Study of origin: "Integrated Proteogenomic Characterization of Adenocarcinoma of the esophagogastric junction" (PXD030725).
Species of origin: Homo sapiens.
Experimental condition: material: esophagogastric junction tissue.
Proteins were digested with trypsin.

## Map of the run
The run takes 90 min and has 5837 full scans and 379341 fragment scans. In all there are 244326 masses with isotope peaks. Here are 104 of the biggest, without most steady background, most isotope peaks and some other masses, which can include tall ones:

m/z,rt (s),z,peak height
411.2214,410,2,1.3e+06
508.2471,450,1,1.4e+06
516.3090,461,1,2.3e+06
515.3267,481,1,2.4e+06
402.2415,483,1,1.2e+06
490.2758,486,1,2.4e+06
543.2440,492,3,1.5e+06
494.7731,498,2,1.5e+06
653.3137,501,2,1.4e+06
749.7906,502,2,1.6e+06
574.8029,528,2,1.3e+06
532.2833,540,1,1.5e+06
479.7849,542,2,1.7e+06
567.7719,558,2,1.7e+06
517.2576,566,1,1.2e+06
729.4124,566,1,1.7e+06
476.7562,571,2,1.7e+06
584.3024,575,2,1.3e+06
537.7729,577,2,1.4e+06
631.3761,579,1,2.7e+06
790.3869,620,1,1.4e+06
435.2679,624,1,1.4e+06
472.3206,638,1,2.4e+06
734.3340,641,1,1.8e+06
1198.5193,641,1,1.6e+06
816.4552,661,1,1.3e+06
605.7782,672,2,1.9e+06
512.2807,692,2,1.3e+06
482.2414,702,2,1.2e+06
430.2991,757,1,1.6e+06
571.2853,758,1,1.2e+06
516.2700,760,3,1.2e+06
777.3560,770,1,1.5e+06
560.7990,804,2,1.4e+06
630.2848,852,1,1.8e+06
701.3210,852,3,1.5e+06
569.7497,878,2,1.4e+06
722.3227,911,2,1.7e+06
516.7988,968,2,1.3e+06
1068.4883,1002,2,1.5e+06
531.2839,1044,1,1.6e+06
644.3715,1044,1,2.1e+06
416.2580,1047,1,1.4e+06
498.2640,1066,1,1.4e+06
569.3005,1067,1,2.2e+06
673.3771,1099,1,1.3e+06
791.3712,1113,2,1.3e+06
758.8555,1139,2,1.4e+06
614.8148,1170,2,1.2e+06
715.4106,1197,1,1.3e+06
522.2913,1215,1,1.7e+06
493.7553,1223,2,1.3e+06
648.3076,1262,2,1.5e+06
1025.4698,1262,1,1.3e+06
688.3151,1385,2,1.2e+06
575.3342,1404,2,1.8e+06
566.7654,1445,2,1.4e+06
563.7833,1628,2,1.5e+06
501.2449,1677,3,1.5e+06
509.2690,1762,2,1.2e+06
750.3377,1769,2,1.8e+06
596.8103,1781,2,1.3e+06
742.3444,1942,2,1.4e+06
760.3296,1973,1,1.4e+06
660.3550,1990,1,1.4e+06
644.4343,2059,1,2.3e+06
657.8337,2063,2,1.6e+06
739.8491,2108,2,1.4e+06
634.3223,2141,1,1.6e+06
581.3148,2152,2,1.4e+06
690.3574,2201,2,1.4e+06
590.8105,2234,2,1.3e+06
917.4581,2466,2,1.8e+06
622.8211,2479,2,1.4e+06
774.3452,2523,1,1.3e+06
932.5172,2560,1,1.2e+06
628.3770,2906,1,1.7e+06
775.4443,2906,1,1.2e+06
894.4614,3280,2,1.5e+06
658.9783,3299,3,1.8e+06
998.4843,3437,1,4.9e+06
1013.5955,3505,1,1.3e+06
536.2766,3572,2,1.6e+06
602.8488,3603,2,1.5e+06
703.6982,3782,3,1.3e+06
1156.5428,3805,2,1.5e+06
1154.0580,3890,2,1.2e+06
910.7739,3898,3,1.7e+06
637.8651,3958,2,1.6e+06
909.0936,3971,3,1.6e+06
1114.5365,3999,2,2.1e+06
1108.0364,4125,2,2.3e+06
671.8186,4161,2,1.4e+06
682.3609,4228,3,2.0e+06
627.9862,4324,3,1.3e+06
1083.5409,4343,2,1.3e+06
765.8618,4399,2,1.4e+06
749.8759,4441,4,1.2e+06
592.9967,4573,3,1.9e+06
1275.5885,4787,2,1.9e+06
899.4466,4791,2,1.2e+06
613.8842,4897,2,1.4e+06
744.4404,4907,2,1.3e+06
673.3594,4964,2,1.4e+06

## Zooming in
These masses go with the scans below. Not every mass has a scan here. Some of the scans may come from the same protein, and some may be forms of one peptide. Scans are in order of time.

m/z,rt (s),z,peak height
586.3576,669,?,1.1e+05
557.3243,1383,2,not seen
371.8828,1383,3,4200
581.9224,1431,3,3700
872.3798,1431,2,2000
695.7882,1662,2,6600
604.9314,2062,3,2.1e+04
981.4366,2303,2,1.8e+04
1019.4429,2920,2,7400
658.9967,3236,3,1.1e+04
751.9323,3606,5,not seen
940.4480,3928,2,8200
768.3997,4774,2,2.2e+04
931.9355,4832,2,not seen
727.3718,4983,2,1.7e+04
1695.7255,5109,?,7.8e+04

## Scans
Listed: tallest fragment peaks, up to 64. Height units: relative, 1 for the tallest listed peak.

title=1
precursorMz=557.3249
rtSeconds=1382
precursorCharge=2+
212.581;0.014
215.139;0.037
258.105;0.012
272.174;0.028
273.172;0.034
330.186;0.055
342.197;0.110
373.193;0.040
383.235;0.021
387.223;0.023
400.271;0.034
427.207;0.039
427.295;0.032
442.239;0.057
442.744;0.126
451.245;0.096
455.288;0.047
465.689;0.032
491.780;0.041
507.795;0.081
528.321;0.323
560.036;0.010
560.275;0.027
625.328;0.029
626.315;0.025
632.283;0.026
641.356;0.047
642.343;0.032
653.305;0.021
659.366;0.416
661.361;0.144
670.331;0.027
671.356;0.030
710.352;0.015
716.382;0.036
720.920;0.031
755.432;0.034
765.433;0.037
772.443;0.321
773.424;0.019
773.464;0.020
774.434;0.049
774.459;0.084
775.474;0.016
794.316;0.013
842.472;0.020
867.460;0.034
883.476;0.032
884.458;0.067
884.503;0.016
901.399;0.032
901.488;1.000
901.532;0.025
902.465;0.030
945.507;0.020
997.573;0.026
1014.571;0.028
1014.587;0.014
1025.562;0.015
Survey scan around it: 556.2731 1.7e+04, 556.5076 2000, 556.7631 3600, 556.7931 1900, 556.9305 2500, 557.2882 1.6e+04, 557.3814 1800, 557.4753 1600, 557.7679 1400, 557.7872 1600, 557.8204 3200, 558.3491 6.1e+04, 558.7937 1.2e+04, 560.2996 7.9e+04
Ranking:
1. VIEIMQKPR (confidence 0.99)
Source protein: Matrilysin (MMP7, P09237)
Peak annotations: 272.174 (y2), 400.271 (y3), 528.321 (y4), 659.366 (y5), 330.186 (y5^2+), 772.443 (y6), 901.488 (y7), 451.245 (y7^2+), 1014.571 (y8), 507.795 (y8^2+), 342.197 (b3), 455.288 (b4), 842.472 (b7), 383.235 (y3-NH3), 642.343 (y5-NH3), 755.432 (y6-NH3), 883.476 (y7-H2O), 884.458 (y7-NH3), 442.239 (y7-H2O^2+), 442.744 (y7-NH3^2+)

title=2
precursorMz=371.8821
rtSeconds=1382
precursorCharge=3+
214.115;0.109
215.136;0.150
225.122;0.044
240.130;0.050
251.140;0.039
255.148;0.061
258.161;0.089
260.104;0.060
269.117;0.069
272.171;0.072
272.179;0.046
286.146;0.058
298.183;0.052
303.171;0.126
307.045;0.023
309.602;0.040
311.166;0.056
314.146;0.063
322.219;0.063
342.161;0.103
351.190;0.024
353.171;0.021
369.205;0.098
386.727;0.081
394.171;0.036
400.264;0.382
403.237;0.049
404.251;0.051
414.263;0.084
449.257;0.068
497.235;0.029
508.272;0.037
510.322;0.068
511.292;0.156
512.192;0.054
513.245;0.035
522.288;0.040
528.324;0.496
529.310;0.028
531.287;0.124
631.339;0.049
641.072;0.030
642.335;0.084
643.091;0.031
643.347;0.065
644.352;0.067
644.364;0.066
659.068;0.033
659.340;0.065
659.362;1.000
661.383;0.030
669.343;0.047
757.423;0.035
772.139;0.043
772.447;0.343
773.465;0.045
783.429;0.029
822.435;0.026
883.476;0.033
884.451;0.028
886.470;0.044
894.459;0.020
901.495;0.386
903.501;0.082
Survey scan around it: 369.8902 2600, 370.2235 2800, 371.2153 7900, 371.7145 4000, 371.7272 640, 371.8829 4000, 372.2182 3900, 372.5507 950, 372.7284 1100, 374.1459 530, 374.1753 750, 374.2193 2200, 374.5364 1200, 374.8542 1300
Same neutral mass as scan 1, in a different charge state and at about the same time. Recurring here: that scan's y2, y3, y4, y5, y6 and y7.
Ranking:
1. VIEIMQKPR (confidence 0.99)
Source protein: Matrilysin (MMP7, P09237)
Peak annotations: 272.171 (y2), 400.264 (y3), 528.324 (y4), 659.362 (y5), 772.447 (y6), 386.727 (y6^2+), 901.495 (y7), 255.148 (y2-NH3), 511.292 (y4-NH3), 642.335 (y5-NH3), 883.476 (y7-H2O), 884.451 (y7-NH3), 260.104 (MQ internal)

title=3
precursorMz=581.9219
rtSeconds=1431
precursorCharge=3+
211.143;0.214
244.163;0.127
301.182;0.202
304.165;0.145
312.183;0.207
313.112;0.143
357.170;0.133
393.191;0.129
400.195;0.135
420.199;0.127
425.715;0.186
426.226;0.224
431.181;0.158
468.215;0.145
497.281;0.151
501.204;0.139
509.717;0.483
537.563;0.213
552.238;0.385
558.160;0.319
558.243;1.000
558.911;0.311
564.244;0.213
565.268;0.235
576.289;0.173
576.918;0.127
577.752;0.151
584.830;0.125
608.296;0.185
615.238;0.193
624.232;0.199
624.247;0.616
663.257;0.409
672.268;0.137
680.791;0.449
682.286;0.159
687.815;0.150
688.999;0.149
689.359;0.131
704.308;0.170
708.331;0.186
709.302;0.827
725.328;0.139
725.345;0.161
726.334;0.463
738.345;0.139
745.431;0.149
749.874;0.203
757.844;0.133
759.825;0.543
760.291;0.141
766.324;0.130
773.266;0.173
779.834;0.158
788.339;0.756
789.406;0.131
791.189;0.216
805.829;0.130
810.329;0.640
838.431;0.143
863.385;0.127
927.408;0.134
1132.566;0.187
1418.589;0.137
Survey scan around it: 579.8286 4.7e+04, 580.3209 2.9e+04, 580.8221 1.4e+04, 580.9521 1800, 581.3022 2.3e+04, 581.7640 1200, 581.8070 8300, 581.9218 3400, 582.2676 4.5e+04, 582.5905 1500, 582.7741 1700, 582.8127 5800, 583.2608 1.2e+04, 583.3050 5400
Ranking:
1. APGTGLGGDAHFDEDER (confidence 0.99)
Source protein: Matrilysin (MMP7, P09237)
Peak annotations: 304.165 (y2), 663.257 (y5), 810.329 (y6), 509.717 (y8^2+), 624.247 (y11^2+), 680.791 (y12^2+), 709.302 (y13^2+), 759.825 (y14^2+), 788.339 (y15^2+), 558.243 (y16^3+), 497.281 (b6), 726.334 (b9), 501.204 (y8-NH3^2+), 615.238 (y11-H2O^2+), 672.268 (y12-NH3^2+), 779.834 (y15-NH3^2+), 708.331 (b9-H2O)

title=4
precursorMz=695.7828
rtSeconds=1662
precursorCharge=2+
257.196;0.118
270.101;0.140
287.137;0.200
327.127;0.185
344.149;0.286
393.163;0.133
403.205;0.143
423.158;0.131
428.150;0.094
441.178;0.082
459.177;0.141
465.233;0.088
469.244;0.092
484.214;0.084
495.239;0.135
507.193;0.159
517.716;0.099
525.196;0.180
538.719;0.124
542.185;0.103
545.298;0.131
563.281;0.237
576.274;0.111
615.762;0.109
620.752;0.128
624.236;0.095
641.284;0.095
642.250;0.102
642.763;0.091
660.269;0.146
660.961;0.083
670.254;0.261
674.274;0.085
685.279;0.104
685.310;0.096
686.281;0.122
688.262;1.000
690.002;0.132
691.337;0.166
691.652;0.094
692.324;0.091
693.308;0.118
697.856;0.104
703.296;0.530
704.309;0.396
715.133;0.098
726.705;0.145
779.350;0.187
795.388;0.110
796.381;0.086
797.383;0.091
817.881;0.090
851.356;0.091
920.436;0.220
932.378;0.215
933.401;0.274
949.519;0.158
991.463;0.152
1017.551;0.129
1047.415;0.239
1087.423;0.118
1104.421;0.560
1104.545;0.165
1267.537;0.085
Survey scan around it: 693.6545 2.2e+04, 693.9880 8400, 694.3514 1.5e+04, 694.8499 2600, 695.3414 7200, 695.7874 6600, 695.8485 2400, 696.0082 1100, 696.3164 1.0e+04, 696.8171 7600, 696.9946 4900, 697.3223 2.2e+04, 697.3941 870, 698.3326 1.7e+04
Ranking:
1. GAHGDSYPFDGPGN (confidence 0.90)
Source protein: Matrilysin (MMP7, P09237)
Peak annotations: 287.137 (y3), 344.149 (y4), 459.177 (y5), 703.296 (y7), 525.196 (b6), 688.262 (b7), 393.163 (b8^2+), 932.378 (b9), 1047.415 (b10), 1104.421 (b11), 270.101 (y3-NH3), 327.127 (y4-NH3), 441.178 (y5-H2O), 685.279 (y7-H2O), 686.281 (y7-NH3), 507.193 (b6-H2O), 670.254 (b7-H2O), 620.752 (b13-H2O^2+), 660.269 (a7)

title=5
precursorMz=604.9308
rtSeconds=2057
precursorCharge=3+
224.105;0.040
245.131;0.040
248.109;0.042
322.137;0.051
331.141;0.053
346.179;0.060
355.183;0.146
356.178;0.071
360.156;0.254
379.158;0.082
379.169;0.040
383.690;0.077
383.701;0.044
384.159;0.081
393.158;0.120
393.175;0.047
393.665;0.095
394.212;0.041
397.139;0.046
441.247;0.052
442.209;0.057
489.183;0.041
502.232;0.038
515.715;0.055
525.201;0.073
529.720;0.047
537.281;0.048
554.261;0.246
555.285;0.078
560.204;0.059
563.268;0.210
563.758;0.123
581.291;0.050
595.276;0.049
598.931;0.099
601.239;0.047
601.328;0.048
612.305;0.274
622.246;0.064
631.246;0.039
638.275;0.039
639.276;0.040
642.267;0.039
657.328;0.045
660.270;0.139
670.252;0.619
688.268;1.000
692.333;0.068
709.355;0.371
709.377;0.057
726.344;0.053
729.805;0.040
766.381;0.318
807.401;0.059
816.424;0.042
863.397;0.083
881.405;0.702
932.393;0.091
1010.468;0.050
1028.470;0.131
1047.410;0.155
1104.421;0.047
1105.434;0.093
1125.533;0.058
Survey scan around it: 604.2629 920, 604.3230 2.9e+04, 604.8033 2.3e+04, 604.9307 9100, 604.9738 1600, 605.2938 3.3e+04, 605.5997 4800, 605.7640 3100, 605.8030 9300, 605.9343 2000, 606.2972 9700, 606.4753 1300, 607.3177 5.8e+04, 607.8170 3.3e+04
Compared with scan 4, this peptide measures about 422.22 Da heavier. Recurring here: scan 4's b6, b7, b8^2+, b9, b10 and b11. Moved by the same mass: scan 4's y3 to 709.355 (y7 here), y4 to 766.381 (y8 here), y5 to 881.405 (y9 here), y7 to 1125.533 (y11 here).
Ranking:
1. GAHGDSYPFDGPGNTLAH (confidence 0.99)
Source protein: Matrilysin (MMP7, P09237)
Peak annotations: 441.247 (y4), 555.285 (y5), 612.305 (y6), 709.355 (y7), 355.183 (y7^2+), 766.381 (y8), 383.690 (y8^2+), 881.405 (y9), 1028.470 (y10), 1125.533 (y11), 563.268 (y11^2+), 525.201 (b6), 688.268 (b7), 393.158 (b8^2+), 932.393 (b9), 1047.410 (b10), 1104.421 (b11), 601.239 (b12^2+), 537.281 (y5-H2O), 595.276 (y6-NH3), 692.333 (y7-NH3), 346.179 (y7-H2O^2+), 863.397 (y9-H2O), 1010.468 (y10-H2O), 554.261 (y11-H2O^2+), 248.109 (b3-H2O), 670.252 (b7-H2O), 384.159 (b8-H2O^2+), 660.270 (a7), 598.931 (precursor-H2O^3+), 360.156 (PFD internal)

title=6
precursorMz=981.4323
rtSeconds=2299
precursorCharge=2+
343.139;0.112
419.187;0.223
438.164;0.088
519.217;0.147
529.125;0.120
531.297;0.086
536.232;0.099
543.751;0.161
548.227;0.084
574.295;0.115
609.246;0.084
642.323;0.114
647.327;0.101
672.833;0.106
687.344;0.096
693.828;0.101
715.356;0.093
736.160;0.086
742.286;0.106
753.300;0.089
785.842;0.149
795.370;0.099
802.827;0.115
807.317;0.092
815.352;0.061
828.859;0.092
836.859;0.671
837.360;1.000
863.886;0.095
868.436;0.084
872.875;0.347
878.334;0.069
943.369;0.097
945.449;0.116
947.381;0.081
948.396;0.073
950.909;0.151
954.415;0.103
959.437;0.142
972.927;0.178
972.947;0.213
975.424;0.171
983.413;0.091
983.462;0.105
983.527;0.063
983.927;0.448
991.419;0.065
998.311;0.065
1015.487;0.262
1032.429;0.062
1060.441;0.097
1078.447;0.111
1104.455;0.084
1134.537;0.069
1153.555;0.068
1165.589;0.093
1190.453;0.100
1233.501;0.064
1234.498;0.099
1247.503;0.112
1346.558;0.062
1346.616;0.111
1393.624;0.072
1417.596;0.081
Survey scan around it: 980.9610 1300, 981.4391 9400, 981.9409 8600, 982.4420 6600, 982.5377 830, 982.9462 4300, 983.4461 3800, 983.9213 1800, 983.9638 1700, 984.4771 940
Ranking:
1. AFAPGTGLGGDAHFDEDER (confidence 0.80)
2. anything else (confidence 0.20)
Source protein: Matrilysin (MMP7, P09237), if the peptide is right
Peak annotations: 419.187 (y3), 548.227 (y4), 947.381 (y7), 1190.453 (y10), 1247.503 (y11), 1417.596 (y13), 836.859 (y16^2+), 1015.487 (b12), 1134.537 (b13-H2O), 972.927 (precursor-NH3^2+), 837.360 (y16^2+ 13C)

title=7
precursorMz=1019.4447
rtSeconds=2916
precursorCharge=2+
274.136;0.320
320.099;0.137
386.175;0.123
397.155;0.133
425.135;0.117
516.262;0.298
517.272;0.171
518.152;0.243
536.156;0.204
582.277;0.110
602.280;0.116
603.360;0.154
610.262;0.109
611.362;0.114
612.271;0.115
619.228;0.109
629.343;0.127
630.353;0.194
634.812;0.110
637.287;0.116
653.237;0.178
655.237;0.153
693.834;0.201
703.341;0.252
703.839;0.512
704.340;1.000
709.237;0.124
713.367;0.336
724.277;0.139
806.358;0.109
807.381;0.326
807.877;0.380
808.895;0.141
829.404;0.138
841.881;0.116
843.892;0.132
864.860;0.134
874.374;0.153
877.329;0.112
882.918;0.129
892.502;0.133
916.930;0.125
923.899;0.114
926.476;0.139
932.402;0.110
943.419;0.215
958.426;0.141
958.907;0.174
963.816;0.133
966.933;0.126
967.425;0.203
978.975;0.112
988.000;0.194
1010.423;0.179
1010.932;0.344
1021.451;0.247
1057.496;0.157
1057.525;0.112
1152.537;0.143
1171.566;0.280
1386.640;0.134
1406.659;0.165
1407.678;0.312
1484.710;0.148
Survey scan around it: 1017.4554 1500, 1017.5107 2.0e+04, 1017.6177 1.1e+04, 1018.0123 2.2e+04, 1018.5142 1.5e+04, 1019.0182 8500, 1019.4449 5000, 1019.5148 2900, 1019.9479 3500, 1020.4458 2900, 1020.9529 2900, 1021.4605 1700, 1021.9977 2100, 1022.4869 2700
Ranking:
1. HPHDIIDDINSGAVEC(+47.98)PAS (confidence 0.40)
2. anything else (confidence 0.60)
Source protein: Large ribosomal subunit protein uL11 (RPL12, P30050), if the peptide is right
Peak annotations: 274.136 (y3), 425.135 (y4), 653.237 (y6), 724.277 (y7), 713.367 (b6), 943.419 (b8), 1484.710 (b14), 807.381 (b15^2+), 966.933 (b18^2+), 536.156 (y5-H2O), 582.277 (b5-H2O), 1152.537 (b10-H2O), 874.374 (b16-NH3^2+), 958.426 (b18-NH3^2+), 1010.423 (precursor-H2O^2+), 1010.932 (precursor-NH3^2+), 807.877 (b15^2+ 13C)

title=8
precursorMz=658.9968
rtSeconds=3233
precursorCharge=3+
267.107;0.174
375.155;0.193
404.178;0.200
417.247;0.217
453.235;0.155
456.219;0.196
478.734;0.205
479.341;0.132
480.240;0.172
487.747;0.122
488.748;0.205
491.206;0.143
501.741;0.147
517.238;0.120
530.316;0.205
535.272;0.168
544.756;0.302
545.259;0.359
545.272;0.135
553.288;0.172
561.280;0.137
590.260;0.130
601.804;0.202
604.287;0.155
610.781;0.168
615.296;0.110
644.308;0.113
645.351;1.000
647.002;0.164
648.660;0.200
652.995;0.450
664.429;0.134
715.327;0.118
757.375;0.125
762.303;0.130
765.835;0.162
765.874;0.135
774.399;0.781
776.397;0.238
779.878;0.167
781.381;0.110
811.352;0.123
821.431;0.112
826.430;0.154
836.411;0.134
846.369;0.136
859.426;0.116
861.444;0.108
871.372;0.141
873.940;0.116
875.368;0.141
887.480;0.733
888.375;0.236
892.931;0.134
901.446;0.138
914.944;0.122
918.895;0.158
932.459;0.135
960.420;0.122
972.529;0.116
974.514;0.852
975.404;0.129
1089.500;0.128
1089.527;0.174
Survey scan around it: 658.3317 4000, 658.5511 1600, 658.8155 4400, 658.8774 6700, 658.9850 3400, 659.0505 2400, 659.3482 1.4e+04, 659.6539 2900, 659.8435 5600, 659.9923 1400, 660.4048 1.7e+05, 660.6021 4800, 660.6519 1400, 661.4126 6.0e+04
Ranking:
1. KEEKEDEISLEDLIER (confidence 0.90)
Source protein: Zinc finger CCCH domain-containing protein 15 (ZC3H15, Q8WU90)
Peak annotations: 417.247 (y3), 645.351 (y5), 774.399 (y6), 887.480 (y7), 974.514 (y8), 859.426 (y14^2+), 544.756 (b9^2+), 779.878 (b13^2+), 836.411 (b14^2+), 757.375 (y6-NH3), 914.944 (y15-H2O^2+), 871.372 (b7-NH3), 652.995 (precursor-H2O^3+), 545.259 (b9^2+ 13C)

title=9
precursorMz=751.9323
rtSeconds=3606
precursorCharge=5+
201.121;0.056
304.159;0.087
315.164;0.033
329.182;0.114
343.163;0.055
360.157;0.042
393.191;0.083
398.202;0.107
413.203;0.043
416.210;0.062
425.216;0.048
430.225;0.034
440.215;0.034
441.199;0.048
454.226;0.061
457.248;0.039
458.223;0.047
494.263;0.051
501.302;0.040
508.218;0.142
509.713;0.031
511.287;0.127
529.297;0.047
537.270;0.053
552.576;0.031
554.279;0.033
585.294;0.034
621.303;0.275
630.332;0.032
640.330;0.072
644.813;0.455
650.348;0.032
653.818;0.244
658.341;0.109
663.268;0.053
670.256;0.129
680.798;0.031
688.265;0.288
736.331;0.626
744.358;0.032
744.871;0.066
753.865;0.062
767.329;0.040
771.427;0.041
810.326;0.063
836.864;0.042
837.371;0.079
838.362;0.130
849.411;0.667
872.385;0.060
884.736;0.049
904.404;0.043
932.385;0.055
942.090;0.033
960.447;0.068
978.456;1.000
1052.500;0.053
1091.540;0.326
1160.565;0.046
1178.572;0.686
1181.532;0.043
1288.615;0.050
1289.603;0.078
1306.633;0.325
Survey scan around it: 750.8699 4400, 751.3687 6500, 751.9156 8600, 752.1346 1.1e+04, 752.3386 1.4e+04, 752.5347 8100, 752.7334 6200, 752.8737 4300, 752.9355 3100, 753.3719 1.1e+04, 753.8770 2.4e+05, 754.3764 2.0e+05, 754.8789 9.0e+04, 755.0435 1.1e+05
Against scan 3, this peptide measures about 2011.88 Da heavier. Shared peaks include that scan's y2, y5, y6, y8^2+ and y12^2+.
Ranking:
1. GAHGDSYPFDGPGNTLAHAFAPGTGLGGDAHFDEDER (confidence 0.90)
Source protein: Matrilysin (MMP7, P09237)
Peak annotations: 304.159 (y2), 663.268 (y5), 810.326 (y6), 509.713 (y8^2+), 680.798 (y12^2+), 836.864 (y16^2+), 872.385 (y17^2+), 884.736 (y26^3+), 942.090 (y28^3+), 688.265 (b7), 932.385 (b9), 670.256 (b7-H2O), 837.371 (y16^2+ 13C)

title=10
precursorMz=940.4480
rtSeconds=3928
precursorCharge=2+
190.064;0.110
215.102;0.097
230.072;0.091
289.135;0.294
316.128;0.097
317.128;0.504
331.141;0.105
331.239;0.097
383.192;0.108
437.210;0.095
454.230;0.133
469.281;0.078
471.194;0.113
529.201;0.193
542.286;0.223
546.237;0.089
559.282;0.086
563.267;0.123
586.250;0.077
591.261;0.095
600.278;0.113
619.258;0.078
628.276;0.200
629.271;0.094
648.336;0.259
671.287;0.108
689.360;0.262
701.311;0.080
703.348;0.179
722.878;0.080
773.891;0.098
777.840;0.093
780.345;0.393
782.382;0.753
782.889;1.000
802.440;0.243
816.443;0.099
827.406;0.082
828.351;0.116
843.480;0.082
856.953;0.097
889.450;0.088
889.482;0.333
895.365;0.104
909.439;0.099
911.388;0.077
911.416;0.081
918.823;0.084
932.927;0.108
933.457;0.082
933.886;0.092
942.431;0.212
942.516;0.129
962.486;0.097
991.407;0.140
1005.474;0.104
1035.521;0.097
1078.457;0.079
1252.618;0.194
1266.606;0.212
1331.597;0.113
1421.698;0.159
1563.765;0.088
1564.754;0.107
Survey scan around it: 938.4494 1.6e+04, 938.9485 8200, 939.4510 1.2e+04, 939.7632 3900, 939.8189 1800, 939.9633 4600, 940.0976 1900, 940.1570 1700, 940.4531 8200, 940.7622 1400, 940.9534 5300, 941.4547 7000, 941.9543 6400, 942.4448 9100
Ranking:
1. C(+57.02)GVPDVAEYSLFPNSPK (confidence 0.99)
Source protein: Matrilysin (MMP7, P09237)
Peak annotations: 542.286 (y5), 689.360 (y6), 802.440 (y7), 889.482 (y8), 1252.618 (y11), 1563.765 (y14), 782.382 (y14^2+), 317.128 (b3), 529.201 (b5), 628.276 (b6), 828.351 (b8), 991.407 (b9), 1078.457 (b10), 1035.521 (y9-NH3), 190.064 (a2), 289.135 (a3), 600.278 (a6), 383.192 (PDVA internal), 782.889 (y14^2+ 13C)

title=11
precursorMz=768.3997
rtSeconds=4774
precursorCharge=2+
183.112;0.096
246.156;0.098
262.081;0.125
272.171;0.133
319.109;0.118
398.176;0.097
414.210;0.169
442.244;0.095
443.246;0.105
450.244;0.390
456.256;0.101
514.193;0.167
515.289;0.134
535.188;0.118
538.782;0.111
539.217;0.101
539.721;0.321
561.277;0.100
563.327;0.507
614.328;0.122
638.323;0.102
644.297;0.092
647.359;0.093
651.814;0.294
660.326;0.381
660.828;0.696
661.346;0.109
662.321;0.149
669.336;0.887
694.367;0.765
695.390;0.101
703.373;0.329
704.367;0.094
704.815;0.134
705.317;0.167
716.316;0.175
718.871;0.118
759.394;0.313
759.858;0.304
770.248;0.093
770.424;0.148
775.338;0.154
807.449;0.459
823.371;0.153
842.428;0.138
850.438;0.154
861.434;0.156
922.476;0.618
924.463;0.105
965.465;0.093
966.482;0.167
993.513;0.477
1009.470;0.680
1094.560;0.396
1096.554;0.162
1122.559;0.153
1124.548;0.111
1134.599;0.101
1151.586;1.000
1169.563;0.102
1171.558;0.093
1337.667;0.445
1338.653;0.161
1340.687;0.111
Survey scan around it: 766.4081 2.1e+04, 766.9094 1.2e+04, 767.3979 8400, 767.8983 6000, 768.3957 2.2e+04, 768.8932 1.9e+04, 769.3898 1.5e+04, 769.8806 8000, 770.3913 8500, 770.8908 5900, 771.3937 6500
Ranking:
1. VVWGTADIMIGFAR (confidence 0.99)
Source protein: Matrilysin (MMP7, P09237)
Peak annotations: 246.156 (y2), 450.244 (y4), 563.327 (y5), 694.367 (y6), 807.449 (y7), 922.476 (y8), 993.513 (y9), 1094.560 (y10), 1151.586 (y11), 1337.667 (y12), 669.336 (y12^2+), 718.871 (y13^2+), 442.244 (b4), 614.328 (b6), 842.428 (b8), 538.782 (y10-H2O^2+), 660.326 (y12-H2O^2+), 660.828 (y12-NH3^2+), 759.394 (precursor-H2O^2+)
Probably co-isolated: LNWLSVDFNNWK [z=2] - 414.210 (b3), 561.277 (y4), 823.371 (y6), 1009.470 (y8), 1122.559 (y9)

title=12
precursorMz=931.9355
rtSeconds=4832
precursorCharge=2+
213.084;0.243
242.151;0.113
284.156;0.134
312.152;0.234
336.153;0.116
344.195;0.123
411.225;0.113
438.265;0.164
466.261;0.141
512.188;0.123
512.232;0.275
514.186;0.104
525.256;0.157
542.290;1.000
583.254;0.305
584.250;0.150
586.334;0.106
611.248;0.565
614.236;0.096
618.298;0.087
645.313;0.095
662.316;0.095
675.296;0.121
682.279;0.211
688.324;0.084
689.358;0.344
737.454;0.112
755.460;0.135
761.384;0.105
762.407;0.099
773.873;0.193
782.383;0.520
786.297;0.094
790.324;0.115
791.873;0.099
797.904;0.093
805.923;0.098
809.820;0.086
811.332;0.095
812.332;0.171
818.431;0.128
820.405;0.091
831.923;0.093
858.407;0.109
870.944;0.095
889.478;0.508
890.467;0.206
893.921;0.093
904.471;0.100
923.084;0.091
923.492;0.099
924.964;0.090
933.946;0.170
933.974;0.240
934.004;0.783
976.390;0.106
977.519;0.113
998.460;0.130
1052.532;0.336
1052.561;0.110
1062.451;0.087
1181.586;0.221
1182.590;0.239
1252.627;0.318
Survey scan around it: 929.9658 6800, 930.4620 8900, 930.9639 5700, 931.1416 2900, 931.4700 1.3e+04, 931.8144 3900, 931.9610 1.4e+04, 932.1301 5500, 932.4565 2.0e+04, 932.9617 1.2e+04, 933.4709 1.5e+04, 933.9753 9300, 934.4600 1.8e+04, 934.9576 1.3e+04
Against scan 10, the neutral mass is about 17.02 Da lighter. Shared peaks include scan 10's y5, y6, y8, y11 and y14^2+. Shifted by that mass: that scan's b5 to 512.188, b6 to 611.248, b8 to 811.332.
Ranking:
1. C(+39.99)GVPDVAEYSLFPNSPK (confidence 0.75)
2. anything else (confidence 0.25)
Source protein: Matrilysin (MMP7, P09237), if the peptide is right
Peak annotations: 542.290 (y5), 689.358 (y6), 889.478 (y8), 1052.532 (y9), 1181.586 (y10), 1252.627 (y11), 782.383 (y14^2+), 831.923 (y15^2+), 512.188 (b5), 611.248 (b6), 682.279 (b7), 811.332 (b8), 618.298 (y11-NH3^2+), 773.873 (y14-NH3^2+), 583.254 (a6), 312.152 (VPD internal), 411.225 (VPDV internal), 512.232 (PDVAE internal), 675.296 (PDVAEY internal), 1182.590 (y10 13C)

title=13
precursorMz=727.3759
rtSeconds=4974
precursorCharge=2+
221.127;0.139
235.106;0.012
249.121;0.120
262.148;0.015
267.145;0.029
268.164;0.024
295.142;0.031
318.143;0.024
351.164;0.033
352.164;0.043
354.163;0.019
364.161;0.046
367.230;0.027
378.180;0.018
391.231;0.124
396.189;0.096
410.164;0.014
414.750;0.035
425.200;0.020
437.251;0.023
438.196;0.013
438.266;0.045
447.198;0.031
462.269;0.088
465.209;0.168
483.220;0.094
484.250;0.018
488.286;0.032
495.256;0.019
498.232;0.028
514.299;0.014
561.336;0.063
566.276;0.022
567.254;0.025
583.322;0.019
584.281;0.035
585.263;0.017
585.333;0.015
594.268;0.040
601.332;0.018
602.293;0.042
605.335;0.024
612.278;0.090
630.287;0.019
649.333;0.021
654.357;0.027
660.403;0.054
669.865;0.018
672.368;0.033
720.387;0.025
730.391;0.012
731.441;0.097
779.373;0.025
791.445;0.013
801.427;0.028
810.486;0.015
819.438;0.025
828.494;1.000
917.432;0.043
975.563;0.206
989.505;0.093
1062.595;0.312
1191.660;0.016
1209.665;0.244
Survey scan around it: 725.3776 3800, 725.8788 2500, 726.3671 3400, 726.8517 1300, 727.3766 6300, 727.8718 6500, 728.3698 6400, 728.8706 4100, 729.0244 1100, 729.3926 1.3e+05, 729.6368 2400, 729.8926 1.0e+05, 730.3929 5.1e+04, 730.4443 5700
Ranking:
1. FFGLPITGMLN(+0.98)SR (confidence 0.35)
2. anything else (confidence 0.65)
Source protein: Matrilysin (MMP7, P09237), if the peptide is right
Peak annotations: 262.148 (y2), 779.373 (y7), 989.505 (y9), 495.256 (y9^2+), 295.142 (b2), 352.164 (b3), 267.145 (a2)

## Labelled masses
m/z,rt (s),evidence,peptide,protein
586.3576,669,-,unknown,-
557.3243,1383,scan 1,VIEIMQKPR,MMP7
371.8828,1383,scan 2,VIEIMQKPR,MMP7
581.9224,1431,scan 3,APGTGLGGDAHFDEDER,MMP7
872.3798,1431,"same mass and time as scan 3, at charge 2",APGTGLGGDAHFDEDER,MMP7
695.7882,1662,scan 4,GAHGDSYPFDGPGN,MMP7
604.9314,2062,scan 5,GAHGDSYPFDGPGNTLAH,MMP7
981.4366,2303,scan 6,AFAPGTGLGGDAHFDEDER (uncertain),"MMP7, if the peptide is right"
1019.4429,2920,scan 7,HPHDIIDDINSGAVEC(+47.98)PAS (only a guess),"RPL12, if the peptide is right"
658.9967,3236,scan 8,KEEKEDEISLEDLIER,ZC3H15
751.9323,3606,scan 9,GAHGDSYPFDGPGNTLAHAFAPGTGLGGDAHFDEDER,MMP7
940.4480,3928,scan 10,C(+57.02)GVPDVAEYSLFPNSPK,MMP7
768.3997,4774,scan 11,VVWGTADIMIGFAR,MMP7
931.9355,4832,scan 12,C(+39.99)GVPDVAEYSLFPNSPK (uncertain),"MMP7, if the peptide is right"
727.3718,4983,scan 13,FFGLPITGMLN(+0.98)SR (only a guess),"MMP7, if the peptide is right"
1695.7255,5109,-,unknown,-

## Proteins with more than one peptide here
- Scans 1, 2, 3, 4, 5, 9, 10 and 11: 7 peptides of Matrilysin (MMP7, P09237). These scans cover residues 78-103 and 147-197 of its 267 residues. Scans 6, 12 and 13 may belong here too.